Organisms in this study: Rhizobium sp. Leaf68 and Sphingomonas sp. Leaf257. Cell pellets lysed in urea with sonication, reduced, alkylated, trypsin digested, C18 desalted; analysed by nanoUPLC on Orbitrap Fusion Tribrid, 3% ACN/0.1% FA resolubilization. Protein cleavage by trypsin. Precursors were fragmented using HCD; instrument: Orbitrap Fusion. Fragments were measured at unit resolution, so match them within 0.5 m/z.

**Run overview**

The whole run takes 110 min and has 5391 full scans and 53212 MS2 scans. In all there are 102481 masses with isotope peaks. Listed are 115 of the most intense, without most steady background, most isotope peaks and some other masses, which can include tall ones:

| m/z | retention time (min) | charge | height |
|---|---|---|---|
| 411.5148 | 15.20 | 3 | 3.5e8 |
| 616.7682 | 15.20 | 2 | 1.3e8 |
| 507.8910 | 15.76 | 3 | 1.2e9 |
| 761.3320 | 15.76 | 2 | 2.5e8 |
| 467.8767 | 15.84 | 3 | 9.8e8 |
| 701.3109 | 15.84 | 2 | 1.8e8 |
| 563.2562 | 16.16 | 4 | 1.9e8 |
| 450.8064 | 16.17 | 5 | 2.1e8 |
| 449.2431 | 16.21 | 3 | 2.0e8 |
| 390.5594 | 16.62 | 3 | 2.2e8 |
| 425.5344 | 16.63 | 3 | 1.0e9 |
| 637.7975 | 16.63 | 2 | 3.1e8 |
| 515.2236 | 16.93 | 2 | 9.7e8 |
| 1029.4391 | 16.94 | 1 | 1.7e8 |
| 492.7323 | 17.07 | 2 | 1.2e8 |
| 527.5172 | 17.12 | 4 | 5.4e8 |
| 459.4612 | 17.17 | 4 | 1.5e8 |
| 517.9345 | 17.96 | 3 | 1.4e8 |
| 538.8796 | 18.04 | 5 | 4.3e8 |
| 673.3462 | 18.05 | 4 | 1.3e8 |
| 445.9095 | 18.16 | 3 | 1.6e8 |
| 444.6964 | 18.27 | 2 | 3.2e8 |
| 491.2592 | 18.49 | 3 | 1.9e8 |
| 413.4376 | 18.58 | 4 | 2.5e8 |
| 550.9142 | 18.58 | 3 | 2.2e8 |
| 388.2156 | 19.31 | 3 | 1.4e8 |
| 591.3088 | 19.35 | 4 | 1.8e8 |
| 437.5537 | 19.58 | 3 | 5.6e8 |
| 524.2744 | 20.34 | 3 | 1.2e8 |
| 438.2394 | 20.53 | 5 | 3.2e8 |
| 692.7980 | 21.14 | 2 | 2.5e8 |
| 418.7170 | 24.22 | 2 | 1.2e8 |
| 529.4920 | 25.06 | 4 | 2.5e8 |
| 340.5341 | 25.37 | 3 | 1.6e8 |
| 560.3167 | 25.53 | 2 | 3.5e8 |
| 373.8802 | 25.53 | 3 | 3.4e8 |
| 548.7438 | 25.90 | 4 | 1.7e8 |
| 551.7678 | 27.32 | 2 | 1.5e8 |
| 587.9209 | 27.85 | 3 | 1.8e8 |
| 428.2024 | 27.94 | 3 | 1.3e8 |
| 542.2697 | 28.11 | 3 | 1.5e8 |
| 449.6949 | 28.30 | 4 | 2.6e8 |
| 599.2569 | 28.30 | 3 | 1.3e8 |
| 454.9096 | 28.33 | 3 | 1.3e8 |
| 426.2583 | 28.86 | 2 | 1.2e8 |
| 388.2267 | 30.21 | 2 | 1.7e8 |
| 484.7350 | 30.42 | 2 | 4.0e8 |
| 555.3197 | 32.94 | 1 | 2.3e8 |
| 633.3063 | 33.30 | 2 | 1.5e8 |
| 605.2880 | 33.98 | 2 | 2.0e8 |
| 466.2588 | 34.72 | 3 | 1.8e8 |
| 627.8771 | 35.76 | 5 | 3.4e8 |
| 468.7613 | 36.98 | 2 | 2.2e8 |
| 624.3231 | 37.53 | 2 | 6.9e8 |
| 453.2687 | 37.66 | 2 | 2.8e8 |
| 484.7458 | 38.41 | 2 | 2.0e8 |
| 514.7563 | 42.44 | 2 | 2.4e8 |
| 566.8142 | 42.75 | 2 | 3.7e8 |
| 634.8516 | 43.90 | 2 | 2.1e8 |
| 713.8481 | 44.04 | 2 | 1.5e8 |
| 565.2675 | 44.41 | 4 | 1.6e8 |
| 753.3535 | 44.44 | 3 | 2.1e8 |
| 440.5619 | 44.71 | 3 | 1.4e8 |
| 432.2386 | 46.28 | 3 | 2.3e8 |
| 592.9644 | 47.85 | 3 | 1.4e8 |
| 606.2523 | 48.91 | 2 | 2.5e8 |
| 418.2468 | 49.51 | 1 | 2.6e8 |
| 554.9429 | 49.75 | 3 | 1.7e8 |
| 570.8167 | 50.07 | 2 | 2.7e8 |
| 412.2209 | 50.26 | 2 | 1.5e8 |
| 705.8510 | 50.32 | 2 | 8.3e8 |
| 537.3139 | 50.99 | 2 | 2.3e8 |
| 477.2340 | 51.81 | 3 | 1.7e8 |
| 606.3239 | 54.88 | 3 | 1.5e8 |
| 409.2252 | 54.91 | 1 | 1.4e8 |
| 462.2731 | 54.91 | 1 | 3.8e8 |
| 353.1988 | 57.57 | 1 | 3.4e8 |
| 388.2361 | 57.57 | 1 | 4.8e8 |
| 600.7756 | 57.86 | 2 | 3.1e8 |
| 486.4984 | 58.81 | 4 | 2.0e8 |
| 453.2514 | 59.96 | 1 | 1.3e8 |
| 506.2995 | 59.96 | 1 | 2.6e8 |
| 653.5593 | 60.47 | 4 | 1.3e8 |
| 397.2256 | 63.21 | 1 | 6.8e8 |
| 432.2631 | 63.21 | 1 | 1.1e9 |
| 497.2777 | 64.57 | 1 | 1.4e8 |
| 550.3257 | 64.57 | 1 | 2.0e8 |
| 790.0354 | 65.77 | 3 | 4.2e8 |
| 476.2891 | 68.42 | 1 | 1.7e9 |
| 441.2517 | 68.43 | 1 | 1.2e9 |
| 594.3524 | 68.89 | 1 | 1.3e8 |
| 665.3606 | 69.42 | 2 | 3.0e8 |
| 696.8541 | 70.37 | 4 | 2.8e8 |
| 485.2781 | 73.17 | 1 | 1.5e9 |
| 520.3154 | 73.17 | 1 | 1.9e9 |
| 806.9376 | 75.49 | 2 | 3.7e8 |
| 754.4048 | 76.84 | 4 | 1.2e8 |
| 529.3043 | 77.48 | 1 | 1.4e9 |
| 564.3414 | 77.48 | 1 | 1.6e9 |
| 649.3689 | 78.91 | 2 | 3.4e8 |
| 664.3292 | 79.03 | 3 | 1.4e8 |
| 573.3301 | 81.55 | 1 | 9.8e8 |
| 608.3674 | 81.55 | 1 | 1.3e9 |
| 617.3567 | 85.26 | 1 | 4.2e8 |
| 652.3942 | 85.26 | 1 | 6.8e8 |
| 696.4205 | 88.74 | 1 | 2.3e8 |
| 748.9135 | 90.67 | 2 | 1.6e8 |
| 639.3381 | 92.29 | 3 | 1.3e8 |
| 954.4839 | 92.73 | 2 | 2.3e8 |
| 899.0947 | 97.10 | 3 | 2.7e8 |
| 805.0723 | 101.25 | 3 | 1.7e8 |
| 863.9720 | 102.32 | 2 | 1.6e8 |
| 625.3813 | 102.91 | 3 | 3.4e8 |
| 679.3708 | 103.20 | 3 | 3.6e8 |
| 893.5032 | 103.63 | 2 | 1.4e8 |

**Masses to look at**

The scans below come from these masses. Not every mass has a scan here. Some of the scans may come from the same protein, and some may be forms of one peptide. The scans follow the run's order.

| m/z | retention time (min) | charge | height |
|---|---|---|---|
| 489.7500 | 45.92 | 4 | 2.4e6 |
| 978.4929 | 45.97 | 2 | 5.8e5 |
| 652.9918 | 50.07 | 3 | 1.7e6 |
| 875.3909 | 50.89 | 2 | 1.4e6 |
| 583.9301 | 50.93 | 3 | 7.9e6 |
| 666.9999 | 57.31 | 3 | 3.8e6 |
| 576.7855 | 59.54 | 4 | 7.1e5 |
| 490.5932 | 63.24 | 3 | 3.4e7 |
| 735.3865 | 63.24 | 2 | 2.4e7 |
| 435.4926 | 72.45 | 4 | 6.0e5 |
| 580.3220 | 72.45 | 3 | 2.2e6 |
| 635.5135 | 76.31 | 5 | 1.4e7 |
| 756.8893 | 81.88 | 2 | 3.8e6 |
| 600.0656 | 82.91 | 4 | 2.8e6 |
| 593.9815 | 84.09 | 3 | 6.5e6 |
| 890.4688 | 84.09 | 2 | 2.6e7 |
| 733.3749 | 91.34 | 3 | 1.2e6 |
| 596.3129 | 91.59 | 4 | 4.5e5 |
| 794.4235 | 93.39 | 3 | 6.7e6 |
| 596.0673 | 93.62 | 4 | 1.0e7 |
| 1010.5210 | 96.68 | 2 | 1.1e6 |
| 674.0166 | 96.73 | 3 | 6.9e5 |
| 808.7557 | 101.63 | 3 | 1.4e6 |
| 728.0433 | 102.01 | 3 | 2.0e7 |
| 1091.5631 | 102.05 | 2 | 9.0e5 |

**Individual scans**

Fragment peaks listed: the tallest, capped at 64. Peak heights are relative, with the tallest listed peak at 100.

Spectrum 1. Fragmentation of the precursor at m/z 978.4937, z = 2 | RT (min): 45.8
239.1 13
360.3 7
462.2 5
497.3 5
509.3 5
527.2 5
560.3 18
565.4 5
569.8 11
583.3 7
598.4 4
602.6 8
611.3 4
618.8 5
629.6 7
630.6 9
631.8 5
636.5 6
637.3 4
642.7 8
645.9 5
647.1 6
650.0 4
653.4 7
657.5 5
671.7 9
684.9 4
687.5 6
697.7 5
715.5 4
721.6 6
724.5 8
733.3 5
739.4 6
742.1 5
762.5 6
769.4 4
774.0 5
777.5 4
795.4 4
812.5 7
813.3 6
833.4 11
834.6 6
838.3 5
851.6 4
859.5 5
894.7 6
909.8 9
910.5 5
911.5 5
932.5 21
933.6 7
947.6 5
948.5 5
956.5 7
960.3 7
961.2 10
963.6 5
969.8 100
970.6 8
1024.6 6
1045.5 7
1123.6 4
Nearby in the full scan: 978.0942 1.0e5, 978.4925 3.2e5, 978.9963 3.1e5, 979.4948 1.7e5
Peak assignments:
mz,ion
360.3,y3
560.3,y5
833.4,y8
932.5,y9
1045.5,y10
859.5,y17 2+
909.8,y18 2+
239.1,b2
497.3,b5
739.4,b7
911.5,b9
1024.6,b10
1123.6,b11
812.5,a8
969.8,precursor-H2O 2+
933.6,y9 M+1
Potential peptides:
#1 HTGNSELTAIVTGDAEKGR, 0.99

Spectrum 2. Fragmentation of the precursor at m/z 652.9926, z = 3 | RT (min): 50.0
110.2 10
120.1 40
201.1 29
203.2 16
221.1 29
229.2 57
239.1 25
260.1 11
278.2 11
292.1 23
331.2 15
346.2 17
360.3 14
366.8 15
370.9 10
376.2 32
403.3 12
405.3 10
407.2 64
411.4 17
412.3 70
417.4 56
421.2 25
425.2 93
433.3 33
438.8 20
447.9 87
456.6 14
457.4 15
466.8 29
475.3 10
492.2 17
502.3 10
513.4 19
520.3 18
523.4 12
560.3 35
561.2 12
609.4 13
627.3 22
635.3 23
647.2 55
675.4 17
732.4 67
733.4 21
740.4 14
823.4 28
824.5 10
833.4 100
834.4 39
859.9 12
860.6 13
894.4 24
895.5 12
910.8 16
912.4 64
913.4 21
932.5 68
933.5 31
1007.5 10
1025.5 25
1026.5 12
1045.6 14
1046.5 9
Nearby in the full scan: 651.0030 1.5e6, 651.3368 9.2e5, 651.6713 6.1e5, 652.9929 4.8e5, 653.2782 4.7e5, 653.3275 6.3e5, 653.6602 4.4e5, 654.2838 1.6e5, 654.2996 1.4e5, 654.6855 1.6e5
Compared with scan 1, the neutral mass is about 0.98 Da heavier. Recurring here: that scan's b2, y3, y5, y8, y9, y10 and y17 2+.
Peak assignments:
mz,ion
360.3,y3
560.3,y5
675.4,y6
732.4,y7
366.8,y7 2+
833.4,y8
417.4,y8 2+
932.5,y9
466.8,y9 2+
1045.6,y10
523.4,y10 2+
609.4,y12 2+
859.9,y17 2+
910.8,y18 2+
239.1,b2
120.1,b2 2+
627.3,b6
740.4,b7
370.9,b7 2+
421.2,b8 2+
912.4,b9
1025.5,b10
513.4,b10 2+
221.1,b2-H2O
278.2,b3-H2O
823.4,b8-H2O
894.4,b9-H2O
447.9,b9-H2O 2+
1007.5,b10-H2O
647.2,precursor-H2O 3+
561.2,y5 M+1
733.4,y7 M+1
824.5,b8-H2O M+1
834.4,y8 M+1
895.5,b9-H2O M+1
913.4,b9 M+1
933.5,y9 M+1
1026.5,b10 M+1
1046.5,y10 M+1
Potential peptides:
#1 HTGN[Deamidated]SELTAIVTGDAEKGR, 0.95

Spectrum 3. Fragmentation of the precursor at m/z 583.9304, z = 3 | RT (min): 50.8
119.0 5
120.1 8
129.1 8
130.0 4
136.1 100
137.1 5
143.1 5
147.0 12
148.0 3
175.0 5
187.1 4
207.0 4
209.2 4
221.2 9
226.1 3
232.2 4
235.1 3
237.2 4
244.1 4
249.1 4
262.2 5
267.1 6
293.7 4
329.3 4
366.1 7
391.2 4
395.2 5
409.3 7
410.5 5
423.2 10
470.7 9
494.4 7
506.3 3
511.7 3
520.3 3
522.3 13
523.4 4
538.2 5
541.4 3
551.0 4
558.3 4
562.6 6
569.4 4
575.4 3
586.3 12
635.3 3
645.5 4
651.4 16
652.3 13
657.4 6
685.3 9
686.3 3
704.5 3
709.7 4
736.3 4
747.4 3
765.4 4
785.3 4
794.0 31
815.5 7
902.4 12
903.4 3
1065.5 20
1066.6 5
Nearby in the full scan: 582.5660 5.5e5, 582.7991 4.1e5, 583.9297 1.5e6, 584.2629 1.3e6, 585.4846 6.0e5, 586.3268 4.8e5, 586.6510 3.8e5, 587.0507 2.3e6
Peak assignments:
mz,ion
147.0,y1
262.2,y2
409.3,y3
652.3,y5
815.5,y6
902.4,y7
1065.5,y8
651.4,y10 2+
765.4,y12 2+
794.0,y13 2+
221.2,b2
586.3,b5
293.7,b5 2+
685.3,b6
129.1,y1-H2O
391.2,y3-H2O
520.3,y4-H2O
635.3,y5-NH3
558.3,a5
657.4,a6
120.1,imm(F)
136.1,imm(Y)
686.3,b6 M+1
903.4,y7 M+1
1066.6,y8 M+1
Potential peptides:
#1 YGVEHVYSYNEFDK, 0.99

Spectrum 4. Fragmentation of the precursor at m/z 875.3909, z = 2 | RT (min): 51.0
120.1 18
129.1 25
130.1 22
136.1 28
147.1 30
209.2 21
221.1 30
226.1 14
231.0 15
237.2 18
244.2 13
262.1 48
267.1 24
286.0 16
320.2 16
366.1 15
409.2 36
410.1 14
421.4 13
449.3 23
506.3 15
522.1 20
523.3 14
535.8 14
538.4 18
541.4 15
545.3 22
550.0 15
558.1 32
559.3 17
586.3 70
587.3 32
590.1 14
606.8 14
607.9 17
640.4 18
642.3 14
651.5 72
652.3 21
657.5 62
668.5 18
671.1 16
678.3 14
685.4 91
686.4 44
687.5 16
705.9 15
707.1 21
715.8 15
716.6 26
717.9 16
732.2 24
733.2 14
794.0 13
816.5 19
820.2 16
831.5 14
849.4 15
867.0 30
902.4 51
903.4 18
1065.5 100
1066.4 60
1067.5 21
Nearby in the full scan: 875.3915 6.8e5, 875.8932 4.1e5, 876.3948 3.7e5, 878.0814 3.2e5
Same neutral mass as scan 3, in a different charge state and at about the same time. The peaks in common include that scan's b6, y1, y2, y3, y5, y7, y8 and y10 2+.
Peak assignments:
mz,ion
147.1,y1
262.1,y2
409.2,y3
652.3,y5
902.4,y7
1065.5,y8
651.5,y10 2+
715.8,y11 2+
221.1,b2
320.2,b3
449.3,b4
586.3,b5
685.4,b6
129.1,y1-H2O
244.2,y2-H2O
120.1,imm(F)
410.1,y3 M+1
587.3,b5 M+1
686.4,b6 M+1
903.4,y7 M+1
1066.4,y8 M+1
Potential peptides:
#1 YGVEHVYSYNEFDK, 0.99

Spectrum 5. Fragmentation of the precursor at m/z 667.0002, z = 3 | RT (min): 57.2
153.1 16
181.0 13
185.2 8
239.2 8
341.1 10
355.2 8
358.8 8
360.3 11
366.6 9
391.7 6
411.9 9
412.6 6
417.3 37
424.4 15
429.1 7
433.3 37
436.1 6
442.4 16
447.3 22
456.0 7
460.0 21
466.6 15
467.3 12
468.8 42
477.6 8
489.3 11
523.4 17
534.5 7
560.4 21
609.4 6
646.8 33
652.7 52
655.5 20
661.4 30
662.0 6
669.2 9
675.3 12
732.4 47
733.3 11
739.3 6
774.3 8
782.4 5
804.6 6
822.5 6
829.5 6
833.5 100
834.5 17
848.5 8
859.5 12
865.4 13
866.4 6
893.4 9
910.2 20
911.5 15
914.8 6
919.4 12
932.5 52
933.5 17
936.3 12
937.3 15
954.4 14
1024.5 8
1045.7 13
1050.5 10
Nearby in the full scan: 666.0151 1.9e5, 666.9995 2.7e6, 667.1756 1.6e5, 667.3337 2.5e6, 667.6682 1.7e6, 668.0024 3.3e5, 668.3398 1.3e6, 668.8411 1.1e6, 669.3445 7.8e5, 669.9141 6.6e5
Compared with scan 1, this peptide measures about 43.01 Da heavier. The peaks in common include scan 1's y3, y5, y8, y9, y10, y17 2+ and y18 2+. Moved by the same mass: that scan's b7 to 782.4, b9 to 954.4.
Peak assignments:
mz,ion
360.3,y3
489.3,y4
560.4,y5
675.3,y6
732.4,y7
833.5,y8
417.3,y8 2+
932.5,y9
466.6,y9 2+
1045.7,y10
523.4,y10 2+
609.4,y12 2+
859.5,y17 2+
910.2,y18 2+
181.0,b1
669.2,b6
782.4,b7
391.7,b7 2+
442.4,b8 2+
954.4,b9
477.6,b9 2+
534.5,b10 2+
436.1,b4-NH3
865.4,b8-H2O
468.8,b9-H2O 2+
1050.5,b10-NH3
153.1,a1
661.4,precursor-H2O 3+
733.3,y7 M+1
834.5,y8 M+1
933.5,y9 M+1
Potential peptides:
#1 [Carbamyl]-HTGNSELTAIVTGDAEKGR, 0.75
#2 something else, 0.25

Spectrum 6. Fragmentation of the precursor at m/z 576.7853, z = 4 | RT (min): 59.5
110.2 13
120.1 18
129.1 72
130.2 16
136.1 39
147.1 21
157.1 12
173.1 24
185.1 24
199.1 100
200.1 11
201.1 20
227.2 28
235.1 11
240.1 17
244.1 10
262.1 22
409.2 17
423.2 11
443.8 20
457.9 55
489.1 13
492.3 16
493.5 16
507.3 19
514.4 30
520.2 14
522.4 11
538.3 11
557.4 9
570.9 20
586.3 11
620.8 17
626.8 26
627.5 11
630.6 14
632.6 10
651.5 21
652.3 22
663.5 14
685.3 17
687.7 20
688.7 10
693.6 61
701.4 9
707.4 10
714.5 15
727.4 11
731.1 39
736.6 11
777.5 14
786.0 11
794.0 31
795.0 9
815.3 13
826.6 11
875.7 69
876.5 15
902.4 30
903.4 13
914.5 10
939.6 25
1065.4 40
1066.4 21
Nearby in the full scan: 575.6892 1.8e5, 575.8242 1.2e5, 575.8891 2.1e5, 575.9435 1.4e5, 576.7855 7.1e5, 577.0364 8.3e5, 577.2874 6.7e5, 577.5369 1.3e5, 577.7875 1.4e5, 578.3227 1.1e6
Against scan 3, this peptide measures about 554.34 Da heavier. Shared peaks include that scan's y2, y3, y5, y6, y7, y8, y10 2+ and y13 2+. Moved by the same mass, divided by the ion's charge: scan 3's b5 2+ to 570.9 (b10 2+ here).
Peak assignments:
mz,ion
147.1,y1
262.1,y2
409.2,y3
652.3,y5
815.3,y6
902.4,y7
1065.4,y8
651.5,y10 2+
794.0,y13 2+
875.7,y14 2+
693.6,y17 3+
731.1,y18 3+
227.2,b2
570.9,b10 2+
129.1,y1-H2O
244.1,y2-H2O
520.2,y4-H2O
701.4,b6-NH3
199.1,a2
538.3,y4 or b5-NH3
939.6,y15 2+ or b16-H2O 2+
120.1,imm(F)
136.1,imm(Y)
903.4,y7 M+1
1066.4,y8 M+1
Potential peptides:
#1 LLAEKYGVEHVYSYNEFDK, 0.99

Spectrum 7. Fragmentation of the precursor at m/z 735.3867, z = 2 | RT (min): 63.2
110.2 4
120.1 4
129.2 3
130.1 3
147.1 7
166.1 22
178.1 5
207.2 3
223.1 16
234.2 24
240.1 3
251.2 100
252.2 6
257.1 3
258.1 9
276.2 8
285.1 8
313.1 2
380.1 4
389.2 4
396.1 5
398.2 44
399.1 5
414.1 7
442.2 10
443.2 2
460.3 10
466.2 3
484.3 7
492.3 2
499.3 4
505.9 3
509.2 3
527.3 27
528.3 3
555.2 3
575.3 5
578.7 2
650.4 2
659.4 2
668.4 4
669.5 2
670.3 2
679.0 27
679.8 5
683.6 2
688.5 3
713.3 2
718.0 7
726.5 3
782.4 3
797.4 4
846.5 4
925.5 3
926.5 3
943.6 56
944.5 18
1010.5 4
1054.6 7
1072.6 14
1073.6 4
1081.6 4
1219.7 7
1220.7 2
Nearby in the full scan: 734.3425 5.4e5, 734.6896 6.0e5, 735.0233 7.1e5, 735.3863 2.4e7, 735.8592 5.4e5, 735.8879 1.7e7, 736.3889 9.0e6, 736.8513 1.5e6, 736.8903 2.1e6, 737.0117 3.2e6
Peak assignments:
mz,ion
147.1,y1
276.2,y2
389.2,y3
460.3,y4
575.3,y5
688.5,y6
846.5,y8
943.6,y9
1072.6,y10
1219.7,y11
679.0,y12 2+
251.2,b2
398.2,b3
527.3,b4
782.4,b7
1010.5,b9
1081.6,b10
129.2,y1-H2O
130.1,y1-NH3
258.1,y2-H2O
442.2,y4-H2O
925.5,y9-H2O
1054.6,y10-H2O
234.2,b2-NH3
380.1,b3-H2O
509.2,b4-H2O
223.1,a2
499.3,a4
726.5,precursor-H2O 2+
110.2,imm(H)
120.1,imm(F)
399.1,b3 M+1
528.3,b4 M+1
944.5,y9 M+1
1073.6,y10 M+1
1220.7,y11 M+1
Potential peptides:
#1 LHFEPGTLDAIEK, 0.99

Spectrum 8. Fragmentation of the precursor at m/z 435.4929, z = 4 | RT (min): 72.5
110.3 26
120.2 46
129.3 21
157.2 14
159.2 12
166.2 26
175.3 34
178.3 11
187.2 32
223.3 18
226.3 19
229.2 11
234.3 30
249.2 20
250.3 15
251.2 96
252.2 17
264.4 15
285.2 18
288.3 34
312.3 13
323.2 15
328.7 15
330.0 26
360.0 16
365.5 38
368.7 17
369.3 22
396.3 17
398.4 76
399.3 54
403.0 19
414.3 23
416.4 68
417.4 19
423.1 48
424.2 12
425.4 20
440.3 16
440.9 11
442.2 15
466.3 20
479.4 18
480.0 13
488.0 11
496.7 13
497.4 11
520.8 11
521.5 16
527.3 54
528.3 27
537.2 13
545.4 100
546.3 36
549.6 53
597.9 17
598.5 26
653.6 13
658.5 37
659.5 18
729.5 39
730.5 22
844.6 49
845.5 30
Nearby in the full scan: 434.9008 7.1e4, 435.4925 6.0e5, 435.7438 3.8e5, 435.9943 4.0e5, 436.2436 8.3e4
Relative to scan 7, this peptide measures about 269.18 Da heavier. The peaks in common include that scan's b2 and b4. Shifted by that mass: that scan's y1 to 416.4 (y3 here), y2 to 545.4 (y4 here), y3 to 658.5 (y5 here), y4 to 729.5 (y6 here), y5 to 844.6 (y7 here).
Peak assignments:
mz,ion
175.3,y1
288.3,y2
416.4,y3
545.4,y4
658.5,y5
330.0,y5 2+
729.5,y6
365.5,y6 2+
844.6,y7
423.1,y7 2+
479.4,y8 2+
251.2,b2
527.3,b4
264.4,b4 2+
597.9,b11 2+
157.2,y1-H2O
223.3,a2
398.4,b3 or y3-H2O
120.2,imm(F)
417.4,y3 M+1
546.3,y4 M+1
659.5,y5 M+1
730.5,y6 M+1
845.5,y7 M+1
Potential peptides:
#1 LHFEPGTLDAIEKIR, 0.99

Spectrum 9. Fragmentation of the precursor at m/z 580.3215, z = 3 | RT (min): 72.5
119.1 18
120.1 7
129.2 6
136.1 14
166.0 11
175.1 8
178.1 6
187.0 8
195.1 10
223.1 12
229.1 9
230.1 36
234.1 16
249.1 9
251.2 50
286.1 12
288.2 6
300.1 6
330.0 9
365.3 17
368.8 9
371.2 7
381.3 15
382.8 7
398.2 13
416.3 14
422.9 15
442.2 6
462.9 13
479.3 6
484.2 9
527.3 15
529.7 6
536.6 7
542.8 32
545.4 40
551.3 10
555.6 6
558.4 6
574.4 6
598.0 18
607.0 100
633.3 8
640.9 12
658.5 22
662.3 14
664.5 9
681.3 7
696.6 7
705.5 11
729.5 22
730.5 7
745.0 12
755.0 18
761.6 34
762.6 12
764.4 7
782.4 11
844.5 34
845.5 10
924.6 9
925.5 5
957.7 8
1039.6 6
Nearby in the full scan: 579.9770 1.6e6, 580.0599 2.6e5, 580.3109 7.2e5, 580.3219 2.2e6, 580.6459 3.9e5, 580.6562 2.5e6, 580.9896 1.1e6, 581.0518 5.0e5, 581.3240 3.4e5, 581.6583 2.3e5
The same neutral mass as scan 8, in a different charge state and at about the same time. Recurring here: that scan's y4, y5, y5 2+, y6, y6 2+, y7, y7 2+ and y8 2+.
Peak assignments:
mz,ion
175.1,y1
288.2,y2
416.3,y3
545.4,y4
658.5,y5
330.0,y5 2+
729.5,y6
365.3,y6 2+
844.5,y7
422.9,y7 2+
957.7,y8
479.3,y8 2+
529.7,y9 2+
558.4,y10 2+
607.0,y11 2+
745.0,y13 2+
542.8,y14 3+
251.2,b2
398.2,b3
527.3,b4
681.3,b6
782.4,b7
764.4,b7-H2O
382.8,b7-H2O 2+
223.1,a2
598.0,b11 2+ or y11-H2O 2+
662.3,b12 2+ or y12-H2O 2+
574.4,precursor-H2O 3+
730.5,y6 M+1
845.5,y7 M+1
Potential peptides:
#1 LHFEPGTLDAIEKIR, 0.99

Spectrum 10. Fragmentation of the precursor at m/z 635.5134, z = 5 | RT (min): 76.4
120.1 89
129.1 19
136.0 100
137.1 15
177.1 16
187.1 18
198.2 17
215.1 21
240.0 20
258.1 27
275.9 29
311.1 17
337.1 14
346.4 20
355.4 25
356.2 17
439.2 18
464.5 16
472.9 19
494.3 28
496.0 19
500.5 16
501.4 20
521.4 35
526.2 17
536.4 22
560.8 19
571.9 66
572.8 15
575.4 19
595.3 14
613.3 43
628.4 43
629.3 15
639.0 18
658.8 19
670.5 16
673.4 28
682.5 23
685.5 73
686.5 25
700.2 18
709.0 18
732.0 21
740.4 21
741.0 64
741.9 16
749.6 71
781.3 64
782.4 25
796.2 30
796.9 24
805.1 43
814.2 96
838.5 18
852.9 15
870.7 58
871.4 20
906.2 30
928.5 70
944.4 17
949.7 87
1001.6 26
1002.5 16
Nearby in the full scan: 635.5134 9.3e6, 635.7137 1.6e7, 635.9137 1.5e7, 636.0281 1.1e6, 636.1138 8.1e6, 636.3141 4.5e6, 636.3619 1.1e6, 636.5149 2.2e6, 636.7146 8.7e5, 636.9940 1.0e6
Peak assignments: -
Potential peptides: no reliable match

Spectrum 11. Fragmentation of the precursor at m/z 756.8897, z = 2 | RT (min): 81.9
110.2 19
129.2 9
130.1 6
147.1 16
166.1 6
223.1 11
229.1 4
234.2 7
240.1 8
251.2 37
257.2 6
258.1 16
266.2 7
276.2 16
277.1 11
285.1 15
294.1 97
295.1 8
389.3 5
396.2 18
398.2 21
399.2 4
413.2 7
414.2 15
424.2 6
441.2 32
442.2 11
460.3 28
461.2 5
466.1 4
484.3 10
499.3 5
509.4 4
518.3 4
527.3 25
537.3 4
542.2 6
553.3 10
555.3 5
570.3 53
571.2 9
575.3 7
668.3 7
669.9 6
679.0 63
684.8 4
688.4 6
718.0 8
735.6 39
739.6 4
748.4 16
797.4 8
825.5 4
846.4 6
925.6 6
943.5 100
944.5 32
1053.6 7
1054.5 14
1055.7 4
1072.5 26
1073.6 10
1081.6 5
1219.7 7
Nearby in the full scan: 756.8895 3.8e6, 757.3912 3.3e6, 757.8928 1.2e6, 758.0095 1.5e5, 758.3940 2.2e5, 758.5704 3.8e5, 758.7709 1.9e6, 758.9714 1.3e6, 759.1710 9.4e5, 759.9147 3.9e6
Compared with scan 7, this peptide measures about 43.01 Da heavier. The peaks in common include that scan's y3, y4, y5, y6, y8, y9, y10 and y12 2+. Shifted by that mass: scan 7's b2 to 294.1, b3 to 441.2, b4 to 570.3, b7 to 825.5, b9 to 1053.6.
Peak assignments:
mz,ion
147.1,y1
389.3,y3
460.3,y4
575.3,y5
688.4,y6
846.4,y8
943.5,y9
1072.5,y10
679.0,y12 2+
294.1,b2
441.2,b3
570.3,b4
825.5,b7
1053.6,b9
527.3,b9 2+
258.1,y2-H2O
925.6,y9-H2O
1054.5,y10-H2O
266.2,a2
413.2,a3
542.2,a4
797.4,a7
129.2,a1 or y1-H2O
276.2,y2 or b2-H2O
110.2,imm(H)
442.2,b3 M+1
461.2,y4 M+1
571.2,b4 M+1
944.5,y9 M+1
1055.7,y10-H2O M+1
1073.6,y10 M+1
Potential peptides:
#1 [Carbamyl]-LHFEPGTLDAIEK, 0.90

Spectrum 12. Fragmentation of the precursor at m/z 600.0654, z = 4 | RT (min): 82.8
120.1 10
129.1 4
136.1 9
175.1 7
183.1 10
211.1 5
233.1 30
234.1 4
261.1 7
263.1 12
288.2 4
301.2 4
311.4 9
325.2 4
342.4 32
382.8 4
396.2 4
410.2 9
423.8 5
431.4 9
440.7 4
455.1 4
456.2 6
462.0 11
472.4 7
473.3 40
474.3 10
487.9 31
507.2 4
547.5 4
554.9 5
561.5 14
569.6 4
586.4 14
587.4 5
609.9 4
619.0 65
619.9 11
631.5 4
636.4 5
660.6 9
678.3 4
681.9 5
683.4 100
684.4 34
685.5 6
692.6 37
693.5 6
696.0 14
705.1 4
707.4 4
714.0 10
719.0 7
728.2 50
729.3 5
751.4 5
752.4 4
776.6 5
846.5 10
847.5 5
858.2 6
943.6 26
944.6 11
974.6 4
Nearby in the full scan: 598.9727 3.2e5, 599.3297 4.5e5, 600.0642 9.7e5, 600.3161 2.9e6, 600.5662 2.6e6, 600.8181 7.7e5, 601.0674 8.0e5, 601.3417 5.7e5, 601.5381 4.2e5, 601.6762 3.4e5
Peak assignments:
mz,ion
175.1,y1
288.2,y2
473.3,y4
586.4,y5
683.4,y6
342.4,y6 2+
846.5,y7
423.8,y7 2+
943.6,y8
472.4,y8 2+
636.4,b6
707.4,b7
382.8,b8 2+
431.4,b9 2+
974.6,b10
487.9,b10 2+
561.5,b11 2+
619.0,b12 2+
692.6,b13 2+
462.0,b13 3+
728.2,b14 2+
776.6,b15 2+
858.2,b16 2+
183.1,b2-NH3
120.1,imm(F)
136.1,imm(Y)
474.3,y4 M+1
587.4,y5 M+1
684.4,y6 M+1
847.5,y7 M+1
944.6,y8 M+1
Potential peptides:
#1 AKHGLEAGPLFDM[Oxidation]APYPINAIR, 0.99

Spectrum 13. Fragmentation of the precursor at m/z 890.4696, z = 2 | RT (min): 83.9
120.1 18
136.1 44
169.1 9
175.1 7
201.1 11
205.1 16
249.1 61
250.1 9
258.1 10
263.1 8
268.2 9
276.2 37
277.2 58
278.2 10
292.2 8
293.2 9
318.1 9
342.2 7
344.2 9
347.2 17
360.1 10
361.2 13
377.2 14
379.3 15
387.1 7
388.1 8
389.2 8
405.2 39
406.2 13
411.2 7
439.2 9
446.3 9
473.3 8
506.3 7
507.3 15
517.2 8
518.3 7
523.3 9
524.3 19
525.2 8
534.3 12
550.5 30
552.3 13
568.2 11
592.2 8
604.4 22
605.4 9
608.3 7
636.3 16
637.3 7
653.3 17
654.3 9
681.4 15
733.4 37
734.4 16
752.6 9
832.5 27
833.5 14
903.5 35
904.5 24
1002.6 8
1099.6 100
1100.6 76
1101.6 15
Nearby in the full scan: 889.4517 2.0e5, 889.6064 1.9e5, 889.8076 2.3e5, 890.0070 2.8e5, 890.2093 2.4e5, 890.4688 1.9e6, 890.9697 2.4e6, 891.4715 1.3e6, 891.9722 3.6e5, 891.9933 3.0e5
Peak assignments:
mz,ion
175.1,y1
276.2,y2
347.2,y3
446.3,y4
517.2,y5
604.4,y6
733.4,y7
832.5,y8
903.5,y9
1002.6,y10
1099.6,y11
550.5,y11 2+
752.6,y15 2+
277.2,b2
552.3,b5
681.4,b6
534.3,b5-H2O
249.1,a2
524.3,a5
653.3,a6
120.1,imm(F)
605.4,y6 M+1
734.4,y7 M+1
833.5,y8 M+1
904.5,y9 M+1
1100.6,y11 M+1
Potential peptides:
#1 YLFGAEPVAVESAVATR, 0.99

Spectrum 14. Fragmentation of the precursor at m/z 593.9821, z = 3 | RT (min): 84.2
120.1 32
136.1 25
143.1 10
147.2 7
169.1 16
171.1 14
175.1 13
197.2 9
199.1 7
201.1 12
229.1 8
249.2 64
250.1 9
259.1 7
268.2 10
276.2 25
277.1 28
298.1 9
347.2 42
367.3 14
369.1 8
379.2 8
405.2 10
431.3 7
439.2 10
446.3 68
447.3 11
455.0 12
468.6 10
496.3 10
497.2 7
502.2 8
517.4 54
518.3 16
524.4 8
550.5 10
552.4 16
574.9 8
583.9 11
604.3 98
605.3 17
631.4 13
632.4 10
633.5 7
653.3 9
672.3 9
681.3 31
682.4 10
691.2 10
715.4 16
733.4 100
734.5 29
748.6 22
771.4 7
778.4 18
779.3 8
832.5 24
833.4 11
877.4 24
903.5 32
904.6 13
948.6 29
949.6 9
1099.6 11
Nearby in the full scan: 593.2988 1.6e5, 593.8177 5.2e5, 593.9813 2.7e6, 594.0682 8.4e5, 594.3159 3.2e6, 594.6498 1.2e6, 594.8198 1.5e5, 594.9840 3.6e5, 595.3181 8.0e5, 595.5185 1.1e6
Same neutral mass as scan 13, at another charge and at about the same time. The peaks in common include scan 13's y4, y5, y6, y7, y8, y9, y11 and y11 2+.
Peak assignments:
mz,ion
175.1,y1
276.2,y2
347.2,y3
446.3,y4
517.4,y5
604.3,y6
733.4,y7
367.3,y7 2+
832.5,y8
903.5,y9
502.2,y10 2+
1099.6,y11
550.5,y11 2+
277.1,b2
552.4,b5
681.3,b6
778.4,b7
877.4,b8
439.2,b8 2+
948.6,b9
715.4,y7-H2O
249.2,a2
120.1,imm(F)
136.1,imm(Y)
447.3,y4 M+1
518.3,y5 M+1
605.3,y6 M+1
682.4,b6 M+1
734.5,y7 M+1
779.3,b7 M+1
833.4,y8 M+1
904.6,y9 M+1
949.6,b9 M+1
Potential peptides:
#1 YLFGAEPVAVESAVATR, 0.99

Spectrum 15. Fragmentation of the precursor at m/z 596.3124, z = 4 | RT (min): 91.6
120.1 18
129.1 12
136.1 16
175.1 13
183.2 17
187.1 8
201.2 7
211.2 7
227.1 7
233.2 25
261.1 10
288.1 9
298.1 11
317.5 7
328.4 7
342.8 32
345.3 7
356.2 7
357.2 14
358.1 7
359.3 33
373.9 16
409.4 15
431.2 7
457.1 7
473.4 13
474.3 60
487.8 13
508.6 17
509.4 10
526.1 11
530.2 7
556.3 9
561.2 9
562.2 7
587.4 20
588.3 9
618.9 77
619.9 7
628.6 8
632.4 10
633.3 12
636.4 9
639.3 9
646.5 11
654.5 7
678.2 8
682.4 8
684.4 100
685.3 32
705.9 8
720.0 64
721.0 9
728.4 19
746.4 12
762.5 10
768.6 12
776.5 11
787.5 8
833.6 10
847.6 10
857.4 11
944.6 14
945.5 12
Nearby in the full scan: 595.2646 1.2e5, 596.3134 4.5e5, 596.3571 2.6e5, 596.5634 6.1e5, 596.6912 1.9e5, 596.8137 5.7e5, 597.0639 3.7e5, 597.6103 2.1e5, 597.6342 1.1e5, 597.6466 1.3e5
Relative to scan 12, the neutral mass is about 15.01 Da lighter. The peaks in common include scan 12's b6, b9 2+, b10 2+, b12 2+, y1, y2 and y6 2+.
Peak assignments:
mz,ion
175.1,y1
288.1,y2
359.3,y3
474.3,y4
587.4,y5
684.4,y6
342.8,y6 2+
847.6,y7
944.6,y8
636.4,b6
431.2,b9 2+
487.8,b10 2+
618.9,b12 2+
720.0,b14 2+
768.6,b15 2+
746.4,b8-H2O
120.1,imm(F)
136.1,imm(Y)
588.3,y5 M+1
685.3,y6 M+1
Potential peptides:
#1 AKHGLEAGPLFDMAPYPIN[Deamidated]AIR, 0.98

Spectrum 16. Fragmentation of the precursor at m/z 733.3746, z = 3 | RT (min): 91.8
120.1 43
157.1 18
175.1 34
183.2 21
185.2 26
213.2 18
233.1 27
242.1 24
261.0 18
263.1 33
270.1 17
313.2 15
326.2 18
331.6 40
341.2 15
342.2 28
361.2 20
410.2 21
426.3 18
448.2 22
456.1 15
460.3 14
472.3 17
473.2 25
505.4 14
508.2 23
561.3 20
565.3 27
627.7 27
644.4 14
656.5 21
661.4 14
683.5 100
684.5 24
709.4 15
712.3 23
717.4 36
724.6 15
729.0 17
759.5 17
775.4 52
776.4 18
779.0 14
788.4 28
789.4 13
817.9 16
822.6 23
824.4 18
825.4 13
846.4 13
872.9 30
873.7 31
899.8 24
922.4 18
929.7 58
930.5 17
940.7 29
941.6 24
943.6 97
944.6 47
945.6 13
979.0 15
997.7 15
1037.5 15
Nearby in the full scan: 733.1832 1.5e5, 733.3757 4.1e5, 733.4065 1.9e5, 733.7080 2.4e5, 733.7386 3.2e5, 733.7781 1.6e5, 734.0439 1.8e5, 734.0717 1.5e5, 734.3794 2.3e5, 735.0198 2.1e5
Against scan 12, this peptide measures about 199.13 Da lighter. The peaks in common include that scan's y1, y4, y6, y8 and y8 2+. Shifted by that mass, divided by the ion's charge: that scan's b7 to 508.2 (b5 here), b9 2+ to 331.6 (b7 2+ here), b10 to 775.4 (b8 here).
Peak assignments:
mz,ion
175.1,y1
473.2,y4
683.5,y6
943.6,y8
472.3,y8 2+
712.3,y12 2+
817.9,y14 2+
508.2,b5
565.3,b6
331.6,b7 2+
775.4,b8
922.4,b9
1037.5,b10
157.1,y1-H2O
270.1,y2-H2O
341.2,y3-H2O
342.2,y3-NH3 or y6 2+
846.4,y7 or y15 2+
120.1,imm(F)
684.5,y6 M+1
776.4,b8 M+1
944.6,y8 M+1
Potential peptides:
#1 HGLEAGPLFDM[Oxidation]APYPINAIR, 0.99

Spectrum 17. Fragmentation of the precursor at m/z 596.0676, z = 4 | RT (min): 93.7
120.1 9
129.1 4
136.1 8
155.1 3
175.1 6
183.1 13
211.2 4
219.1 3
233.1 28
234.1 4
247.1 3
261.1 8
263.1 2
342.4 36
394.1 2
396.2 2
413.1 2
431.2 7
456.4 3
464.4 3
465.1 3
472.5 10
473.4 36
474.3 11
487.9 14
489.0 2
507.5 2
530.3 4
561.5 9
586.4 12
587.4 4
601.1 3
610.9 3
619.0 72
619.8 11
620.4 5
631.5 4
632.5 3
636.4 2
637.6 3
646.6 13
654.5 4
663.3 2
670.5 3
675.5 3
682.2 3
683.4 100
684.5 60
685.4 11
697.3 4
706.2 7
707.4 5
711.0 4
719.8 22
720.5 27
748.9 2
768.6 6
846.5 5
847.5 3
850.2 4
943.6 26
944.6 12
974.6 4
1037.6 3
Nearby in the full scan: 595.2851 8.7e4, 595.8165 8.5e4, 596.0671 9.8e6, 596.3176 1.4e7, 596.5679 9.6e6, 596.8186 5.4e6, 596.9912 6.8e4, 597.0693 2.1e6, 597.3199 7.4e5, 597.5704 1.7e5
Relative to scan 15, the neutral mass is about 0.98 Da lighter. Recurring here: that scan's b6, b10 2+, b12 2+, b14 2+, b15 2+ and y1.
Peak assignments:
mz,ion
175.1,y1
473.4,y4
586.4,y5
683.4,y6
846.5,y7
943.6,y8
472.5,y8 2+
507.5,b5
636.4,b6
974.6,b10
487.9,b10 2+
561.5,b11 2+
619.0,b12 2+
719.8,b14 2+
768.6,b15 2+
850.2,b16 2+
183.1,b2-NH3
342.4,y6 2+ or y3-NH3
120.1,imm(F)
136.1,imm(Y)
474.3,y4 M+1
587.4,y5 M+1
847.5,y7 M+1
944.6,y8 M+1
Potential peptides:
#1 AKHGLEAGPLFDMAPYPINAIR, 0.99

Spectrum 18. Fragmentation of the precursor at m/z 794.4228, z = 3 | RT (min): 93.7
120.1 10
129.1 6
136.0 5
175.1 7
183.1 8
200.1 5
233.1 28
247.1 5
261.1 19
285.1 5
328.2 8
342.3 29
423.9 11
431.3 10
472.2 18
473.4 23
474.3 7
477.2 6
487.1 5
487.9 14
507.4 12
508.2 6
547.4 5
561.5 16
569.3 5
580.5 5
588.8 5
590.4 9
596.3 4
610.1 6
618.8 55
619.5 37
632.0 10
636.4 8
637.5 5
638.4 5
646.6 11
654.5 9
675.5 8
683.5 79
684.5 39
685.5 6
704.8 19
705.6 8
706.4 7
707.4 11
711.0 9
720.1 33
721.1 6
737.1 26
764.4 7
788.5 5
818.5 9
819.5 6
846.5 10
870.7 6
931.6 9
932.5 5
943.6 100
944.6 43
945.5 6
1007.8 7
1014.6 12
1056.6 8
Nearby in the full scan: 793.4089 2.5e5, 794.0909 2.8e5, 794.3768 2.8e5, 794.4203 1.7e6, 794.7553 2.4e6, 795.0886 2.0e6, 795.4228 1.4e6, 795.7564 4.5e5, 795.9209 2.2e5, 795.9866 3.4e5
The same neutral mass as scan 17, in a different charge state and at about the same time. Shared peaks include scan 17's b12 2+, b14 2+, y1, y4, y6, y7, y8 and y8 2+.
Peak assignments:
mz,ion
175.1,y1
473.4,y4
683.5,y6
846.5,y7
423.9,y7 2+
943.6,y8
472.2,y8 2+
1014.6,y9
704.8,y12 2+
200.1,b2
507.4,b5
636.4,b6
707.4,b7
764.4,b8
431.3,b9 2+
487.9,b10 2+
561.5,b11 2+
618.8,b12 2+
720.1,b14 2+
183.1,b2-NH3
675.5,b13-H2O 2+
711.0,b14-H2O 2+
342.3,y3-NH3 or y6 2+
120.1,imm(F)
136.0,imm(Y)
474.3,y4 M+1
508.2,b5 M+1
944.6,y8 M+1
Potential peptides:
#1 AKHGLEAGPLFDMAPYPINAIR, 0.99

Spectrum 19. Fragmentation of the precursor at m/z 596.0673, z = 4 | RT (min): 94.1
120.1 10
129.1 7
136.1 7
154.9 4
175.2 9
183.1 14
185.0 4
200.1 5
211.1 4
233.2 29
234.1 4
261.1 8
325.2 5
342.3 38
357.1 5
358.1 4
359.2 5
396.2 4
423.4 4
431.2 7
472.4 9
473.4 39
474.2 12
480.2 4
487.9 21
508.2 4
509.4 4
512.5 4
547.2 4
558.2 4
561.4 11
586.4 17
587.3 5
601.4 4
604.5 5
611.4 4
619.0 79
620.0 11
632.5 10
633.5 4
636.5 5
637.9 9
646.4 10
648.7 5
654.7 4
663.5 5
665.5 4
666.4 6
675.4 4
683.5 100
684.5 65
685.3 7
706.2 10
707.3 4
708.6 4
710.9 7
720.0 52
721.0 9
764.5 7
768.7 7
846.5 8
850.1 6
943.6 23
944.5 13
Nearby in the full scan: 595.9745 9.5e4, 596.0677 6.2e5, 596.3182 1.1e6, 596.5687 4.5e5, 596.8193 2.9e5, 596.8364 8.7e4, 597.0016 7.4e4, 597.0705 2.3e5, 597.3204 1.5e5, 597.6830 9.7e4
The same precursor as scan 17 and at about the same time. The peaks in common include that scan's b16 2+, y1, y4, y5, y6, y7, y8 and y8 2+.
Peak assignments:
mz,ion
175.2,y1
359.2,y3
473.4,y4
586.4,y5
683.5,y6
846.5,y7
943.6,y8
472.4,y8 2+
200.1,b2
636.5,b6
764.5,b8
487.9,b10 2+
561.4,b11 2+
619.0,b12 2+
720.0,b14 2+
850.1,b16 2+
665.5,y6-H2O
666.4,y6-NH3
183.1,b2-NH3
342.3,y6 2+ or y3-NH3
120.1,imm(F)
136.1,imm(Y)
474.2,y4 M+1
587.3,y5 M+1
944.5,y8 M+1
Potential peptides:
#1 AKHGLEAGPLFDMAPYPINAIR, 0.99

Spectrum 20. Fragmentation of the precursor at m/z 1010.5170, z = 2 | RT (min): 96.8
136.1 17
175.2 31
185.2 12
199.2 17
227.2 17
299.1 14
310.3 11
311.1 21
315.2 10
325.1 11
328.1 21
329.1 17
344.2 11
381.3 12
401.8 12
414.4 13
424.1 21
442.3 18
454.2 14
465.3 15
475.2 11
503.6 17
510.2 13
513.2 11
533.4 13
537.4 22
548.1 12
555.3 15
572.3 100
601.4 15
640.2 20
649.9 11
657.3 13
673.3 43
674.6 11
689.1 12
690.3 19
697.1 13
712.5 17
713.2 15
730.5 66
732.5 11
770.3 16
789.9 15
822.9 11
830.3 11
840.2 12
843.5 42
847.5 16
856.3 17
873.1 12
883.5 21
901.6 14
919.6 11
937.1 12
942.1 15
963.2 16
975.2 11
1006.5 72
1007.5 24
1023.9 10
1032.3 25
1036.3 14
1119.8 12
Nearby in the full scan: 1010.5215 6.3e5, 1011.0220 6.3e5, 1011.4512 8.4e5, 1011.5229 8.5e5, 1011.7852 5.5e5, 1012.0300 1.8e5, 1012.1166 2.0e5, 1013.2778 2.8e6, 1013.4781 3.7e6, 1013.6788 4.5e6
Peak assignments:
mz,ion
175.2,y1
475.2,y3
572.3,y4
673.3,y5
730.5,y6
843.5,y7
1006.5,y8
227.2,b2
328.1,b3
830.3,b8
901.6,b9
344.2,y2-NH3
310.3,b3-H2O
381.3,b4-H2O
537.4,b6-H2O
883.5,b9-H2O
199.2,a2
555.3,b6 or y4-NH3
136.1,imm(Y)
1007.5,y8 M+1
Potential peptides:
#1 LLTAGVC[Carbamidomethyl]DAIYLGTPNWR, 0.99

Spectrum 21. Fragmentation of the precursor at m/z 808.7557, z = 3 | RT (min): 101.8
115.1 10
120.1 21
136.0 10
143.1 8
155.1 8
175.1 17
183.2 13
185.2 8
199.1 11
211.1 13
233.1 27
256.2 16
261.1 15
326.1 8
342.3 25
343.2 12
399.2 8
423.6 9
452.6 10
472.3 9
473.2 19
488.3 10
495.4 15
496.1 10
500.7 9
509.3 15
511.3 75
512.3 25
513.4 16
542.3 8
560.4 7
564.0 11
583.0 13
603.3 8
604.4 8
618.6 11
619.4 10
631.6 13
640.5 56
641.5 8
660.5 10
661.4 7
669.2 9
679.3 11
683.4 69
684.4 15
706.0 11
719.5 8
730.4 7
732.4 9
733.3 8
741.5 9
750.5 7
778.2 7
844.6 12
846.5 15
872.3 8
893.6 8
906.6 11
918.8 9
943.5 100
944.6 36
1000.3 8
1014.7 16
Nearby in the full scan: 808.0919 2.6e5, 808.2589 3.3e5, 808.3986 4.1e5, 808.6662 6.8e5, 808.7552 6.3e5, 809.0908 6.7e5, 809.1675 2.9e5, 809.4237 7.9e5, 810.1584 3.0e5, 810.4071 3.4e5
Peak assignments:
mz,ion
175.1,y1
473.2,y4
683.4,y6
846.5,y7
943.5,y8
472.3,y8 2+
1014.7,y9
115.1,b1
679.3,b6
750.5,b7
509.3,b10 2+
583.0,b11 2+
640.5,b12 2+
706.0,b13 2+
741.5,b14 2+
342.3,y6 2+ or y3-NH3
732.4,b7-H2O or b14-H2O 2+
120.1,imm(F)
136.0,imm(Y)
684.4,y6 M+1
944.6,y8 M+1
Potential peptides:
#1 [Carbamyl]-AKHGLEAGPLFDMAPYPINAIR, 0.50
#2 something else, 0.50

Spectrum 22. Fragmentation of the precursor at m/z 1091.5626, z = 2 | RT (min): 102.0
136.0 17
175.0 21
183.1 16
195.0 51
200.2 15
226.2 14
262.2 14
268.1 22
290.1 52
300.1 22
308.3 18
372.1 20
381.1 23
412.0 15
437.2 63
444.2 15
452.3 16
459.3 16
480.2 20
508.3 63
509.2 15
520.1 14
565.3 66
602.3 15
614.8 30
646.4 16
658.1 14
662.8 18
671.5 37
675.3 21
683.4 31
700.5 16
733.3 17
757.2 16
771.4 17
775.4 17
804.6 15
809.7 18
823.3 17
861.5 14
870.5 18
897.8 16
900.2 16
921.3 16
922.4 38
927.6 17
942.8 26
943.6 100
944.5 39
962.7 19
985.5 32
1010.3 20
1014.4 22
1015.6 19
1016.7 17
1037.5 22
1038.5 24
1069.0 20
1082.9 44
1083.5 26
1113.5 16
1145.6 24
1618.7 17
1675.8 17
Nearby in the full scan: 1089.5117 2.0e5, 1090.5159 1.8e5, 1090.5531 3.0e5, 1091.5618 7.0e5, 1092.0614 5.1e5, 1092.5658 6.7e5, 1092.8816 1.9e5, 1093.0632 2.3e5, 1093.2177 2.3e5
Against scan 16, the neutral mass is about 15.99 Da lighter. Recurring here: scan 16's b5, b6, b8, b9, b10, y1, y6 and y8. Shifted by that mass, divided by the ion's charge: scan 16's y14 2+ to 809.7.
Peak assignments:
mz,ion
175.0,y1
683.4,y6
943.6,y8
1014.4,y9
1145.6,y10
809.7,y14 2+
195.0,b2
308.3,b3
437.2,b4
508.3,b5
565.3,b6
775.4,b8
922.4,b9
1037.5,b10
985.5,y18-H2O 2+
290.1,b3-H2O
757.2,b8-H2O
480.2,a5
1082.9,precursor-H2O 2+
136.0,imm(Y)
509.2,b5 M+1
944.5,y8 M+1
Potential peptides:
#1 HGLEAGPLFDMAPYPINAIR, 0.99

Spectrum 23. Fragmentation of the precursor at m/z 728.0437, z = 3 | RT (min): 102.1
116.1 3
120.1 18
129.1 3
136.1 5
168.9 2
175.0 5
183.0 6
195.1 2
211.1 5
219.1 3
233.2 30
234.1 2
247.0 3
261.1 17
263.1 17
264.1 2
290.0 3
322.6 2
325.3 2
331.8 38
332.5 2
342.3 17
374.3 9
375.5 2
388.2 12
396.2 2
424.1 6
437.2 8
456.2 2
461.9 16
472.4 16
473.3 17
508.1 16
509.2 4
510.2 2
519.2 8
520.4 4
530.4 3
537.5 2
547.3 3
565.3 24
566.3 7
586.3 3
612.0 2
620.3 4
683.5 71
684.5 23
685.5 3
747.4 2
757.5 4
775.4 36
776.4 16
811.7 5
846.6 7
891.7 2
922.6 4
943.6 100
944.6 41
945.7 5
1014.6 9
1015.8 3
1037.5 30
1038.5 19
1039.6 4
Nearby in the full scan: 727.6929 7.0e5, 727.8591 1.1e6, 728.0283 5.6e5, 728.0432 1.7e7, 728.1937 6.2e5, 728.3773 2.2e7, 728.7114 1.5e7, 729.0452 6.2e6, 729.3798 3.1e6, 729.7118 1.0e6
The same neutral mass as scan 22, in a different charge state and at about the same time. Recurring here: that scan's b6, b8, b9, b10, y1, y6, y8 and y9.
Peak assignments:
mz,ion
175.0,y1
473.3,y4
586.3,y5
683.5,y6
943.6,y8
472.4,y8 2+
1014.6,y9
195.1,b2
437.2,b4
219.1,b4 2+
565.3,b6
331.8,b7 2+
775.4,b8
388.2,b8 2+
922.6,b9
461.9,b9 2+
1037.5,b10
519.2,b10 2+
620.3,b12 2+
547.3,b6-H2O
757.5,b8-H2O
747.4,a8
342.3,y6 2+ or y3-NH3
508.1,y9 2+ or b5
120.1,imm(F)
136.1,imm(Y)
566.3,b6 M+1
684.5,y6 M+1
776.4,b8 M+1
944.6,y8 M+1
1015.8,y9 M+1
1038.5,b10 M+1
Potential peptides:
#1 HGLEAGPLFDMAPYPINAIR, 0.99

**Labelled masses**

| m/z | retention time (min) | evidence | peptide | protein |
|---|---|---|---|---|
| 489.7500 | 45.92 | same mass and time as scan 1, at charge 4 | HTGNSELTAIVTGDAEKGR | Gfo/Idh/MocA family oxidoreductase (A0ABU5LKV7) |
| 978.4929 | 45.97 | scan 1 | HTGNSELTAIVTGDAEKGR | Gfo/Idh/MocA family oxidoreductase (A0ABU5LKV7) |
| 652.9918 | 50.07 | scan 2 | HTGN[Deamidated]SELTAIVTGDAEKGR | Gfo/Idh/MocA family oxidoreductase (A0ABU5LKV7) |
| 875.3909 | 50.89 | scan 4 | YGVEHVYSYNEFDK | Gfo/Idh/MocA family oxidoreductase (A0ABU5LKV7) |
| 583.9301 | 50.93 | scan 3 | YGVEHVYSYNEFDK | Gfo/Idh/MocA family oxidoreductase (A0ABU5LKV7) |
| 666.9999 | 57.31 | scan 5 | [Carbamyl]-HTGNSELTAIVTGDAEKGR (uncertain) | Gfo/Idh/MocA family oxidoreductase (A0ABU5LKV7), if the peptide is right |
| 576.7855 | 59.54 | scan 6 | LLAEKYGVEHVYSYNEFDK | Gfo/Idh/MocA family oxidoreductase (A0ABU5LKV7) |
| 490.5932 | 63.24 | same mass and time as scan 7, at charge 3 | LHFEPGTLDAIEK | Gfo/Idh/MocA family oxidoreductase (A0ABU5LKV7) |
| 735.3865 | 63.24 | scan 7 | LHFEPGTLDAIEK | Gfo/Idh/MocA family oxidoreductase (A0ABU5LKV7) |
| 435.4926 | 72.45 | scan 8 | LHFEPGTLDAIEKIR | Gfo/Idh/MocA family oxidoreductase (A0ABU5LKV7) |
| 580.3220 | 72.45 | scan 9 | LHFEPGTLDAIEKIR | Gfo/Idh/MocA family oxidoreductase (A0ABU5LKV7) |
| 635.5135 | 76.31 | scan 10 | unlabelled | - |
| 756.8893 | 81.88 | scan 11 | [Carbamyl]-LHFEPGTLDAIEK | Gfo/Idh/MocA family oxidoreductase (A0ABU5LKV7) |
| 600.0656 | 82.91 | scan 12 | AKHGLEAGPLFDM[Oxidation]APYPINAIR | Gfo/Idh/MocA family oxidoreductase (A0ABU5LKV7) |
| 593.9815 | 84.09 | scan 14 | YLFGAEPVAVESAVATR | Gfo/Idh/MocA family oxidoreductase (A0ABU5LKV7) |
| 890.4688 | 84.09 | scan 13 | YLFGAEPVAVESAVATR | Gfo/Idh/MocA family oxidoreductase (A0ABU5LKV7) |
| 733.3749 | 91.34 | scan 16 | HGLEAGPLFDM[Oxidation]APYPINAIR | Gfo/Idh/MocA family oxidoreductase (A0ABU5LKV7) |
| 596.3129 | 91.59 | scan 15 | AKHGLEAGPLFDMAPYPIN[Deamidated]AIR | Gfo/Idh/MocA family oxidoreductase (A0ABU5LKV7) |
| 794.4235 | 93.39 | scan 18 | AKHGLEAGPLFDMAPYPINAIR | Gfo/Idh/MocA family oxidoreductase (A0ABU5LKV7) |
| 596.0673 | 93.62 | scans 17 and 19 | AKHGLEAGPLFDMAPYPINAIR | Gfo/Idh/MocA family oxidoreductase (A0ABU5LKV7) |
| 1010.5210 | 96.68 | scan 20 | LLTAGVC[Carbamidomethyl]DAIYLGTPNWR | Gfo/Idh/MocA family oxidoreductase (A0ABU5LKV7) |
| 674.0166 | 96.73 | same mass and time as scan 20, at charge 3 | LLTAGVC[Carbamidomethyl]DAIYLGTPNWR | Gfo/Idh/MocA family oxidoreductase (A0ABU5LKV7) |
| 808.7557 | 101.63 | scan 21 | [Carbamyl]-AKHGLEAGPLFDMAPYPINAIR (only a guess) | Gfo/Idh/MocA family oxidoreductase (A0ABU5LKV7), if the peptide is right |
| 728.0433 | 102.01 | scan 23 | HGLEAGPLFDMAPYPINAIR | Gfo/Idh/MocA family oxidoreductase (A0ABU5LKV7) |
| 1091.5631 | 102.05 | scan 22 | HGLEAGPLFDMAPYPINAIR | Gfo/Idh/MocA family oxidoreductase (A0ABU5LKV7) |

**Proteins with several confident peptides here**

- Scans 1, 2, 3, 4, 6, 7, 8, 9, 11, 12, 13, 14, 15, 16, 17, 18, 19, 20, 22 and 23: 9 peptides of Gfo/Idh/MocA family oxidoreductase (N4G62_00740, A0ABU5LKV7, Sphingomonas sanguinis). These scans cover residues 35-90, 138-152 and 177-215 of its 377 residues. Scans 5 and 21 may belong here too.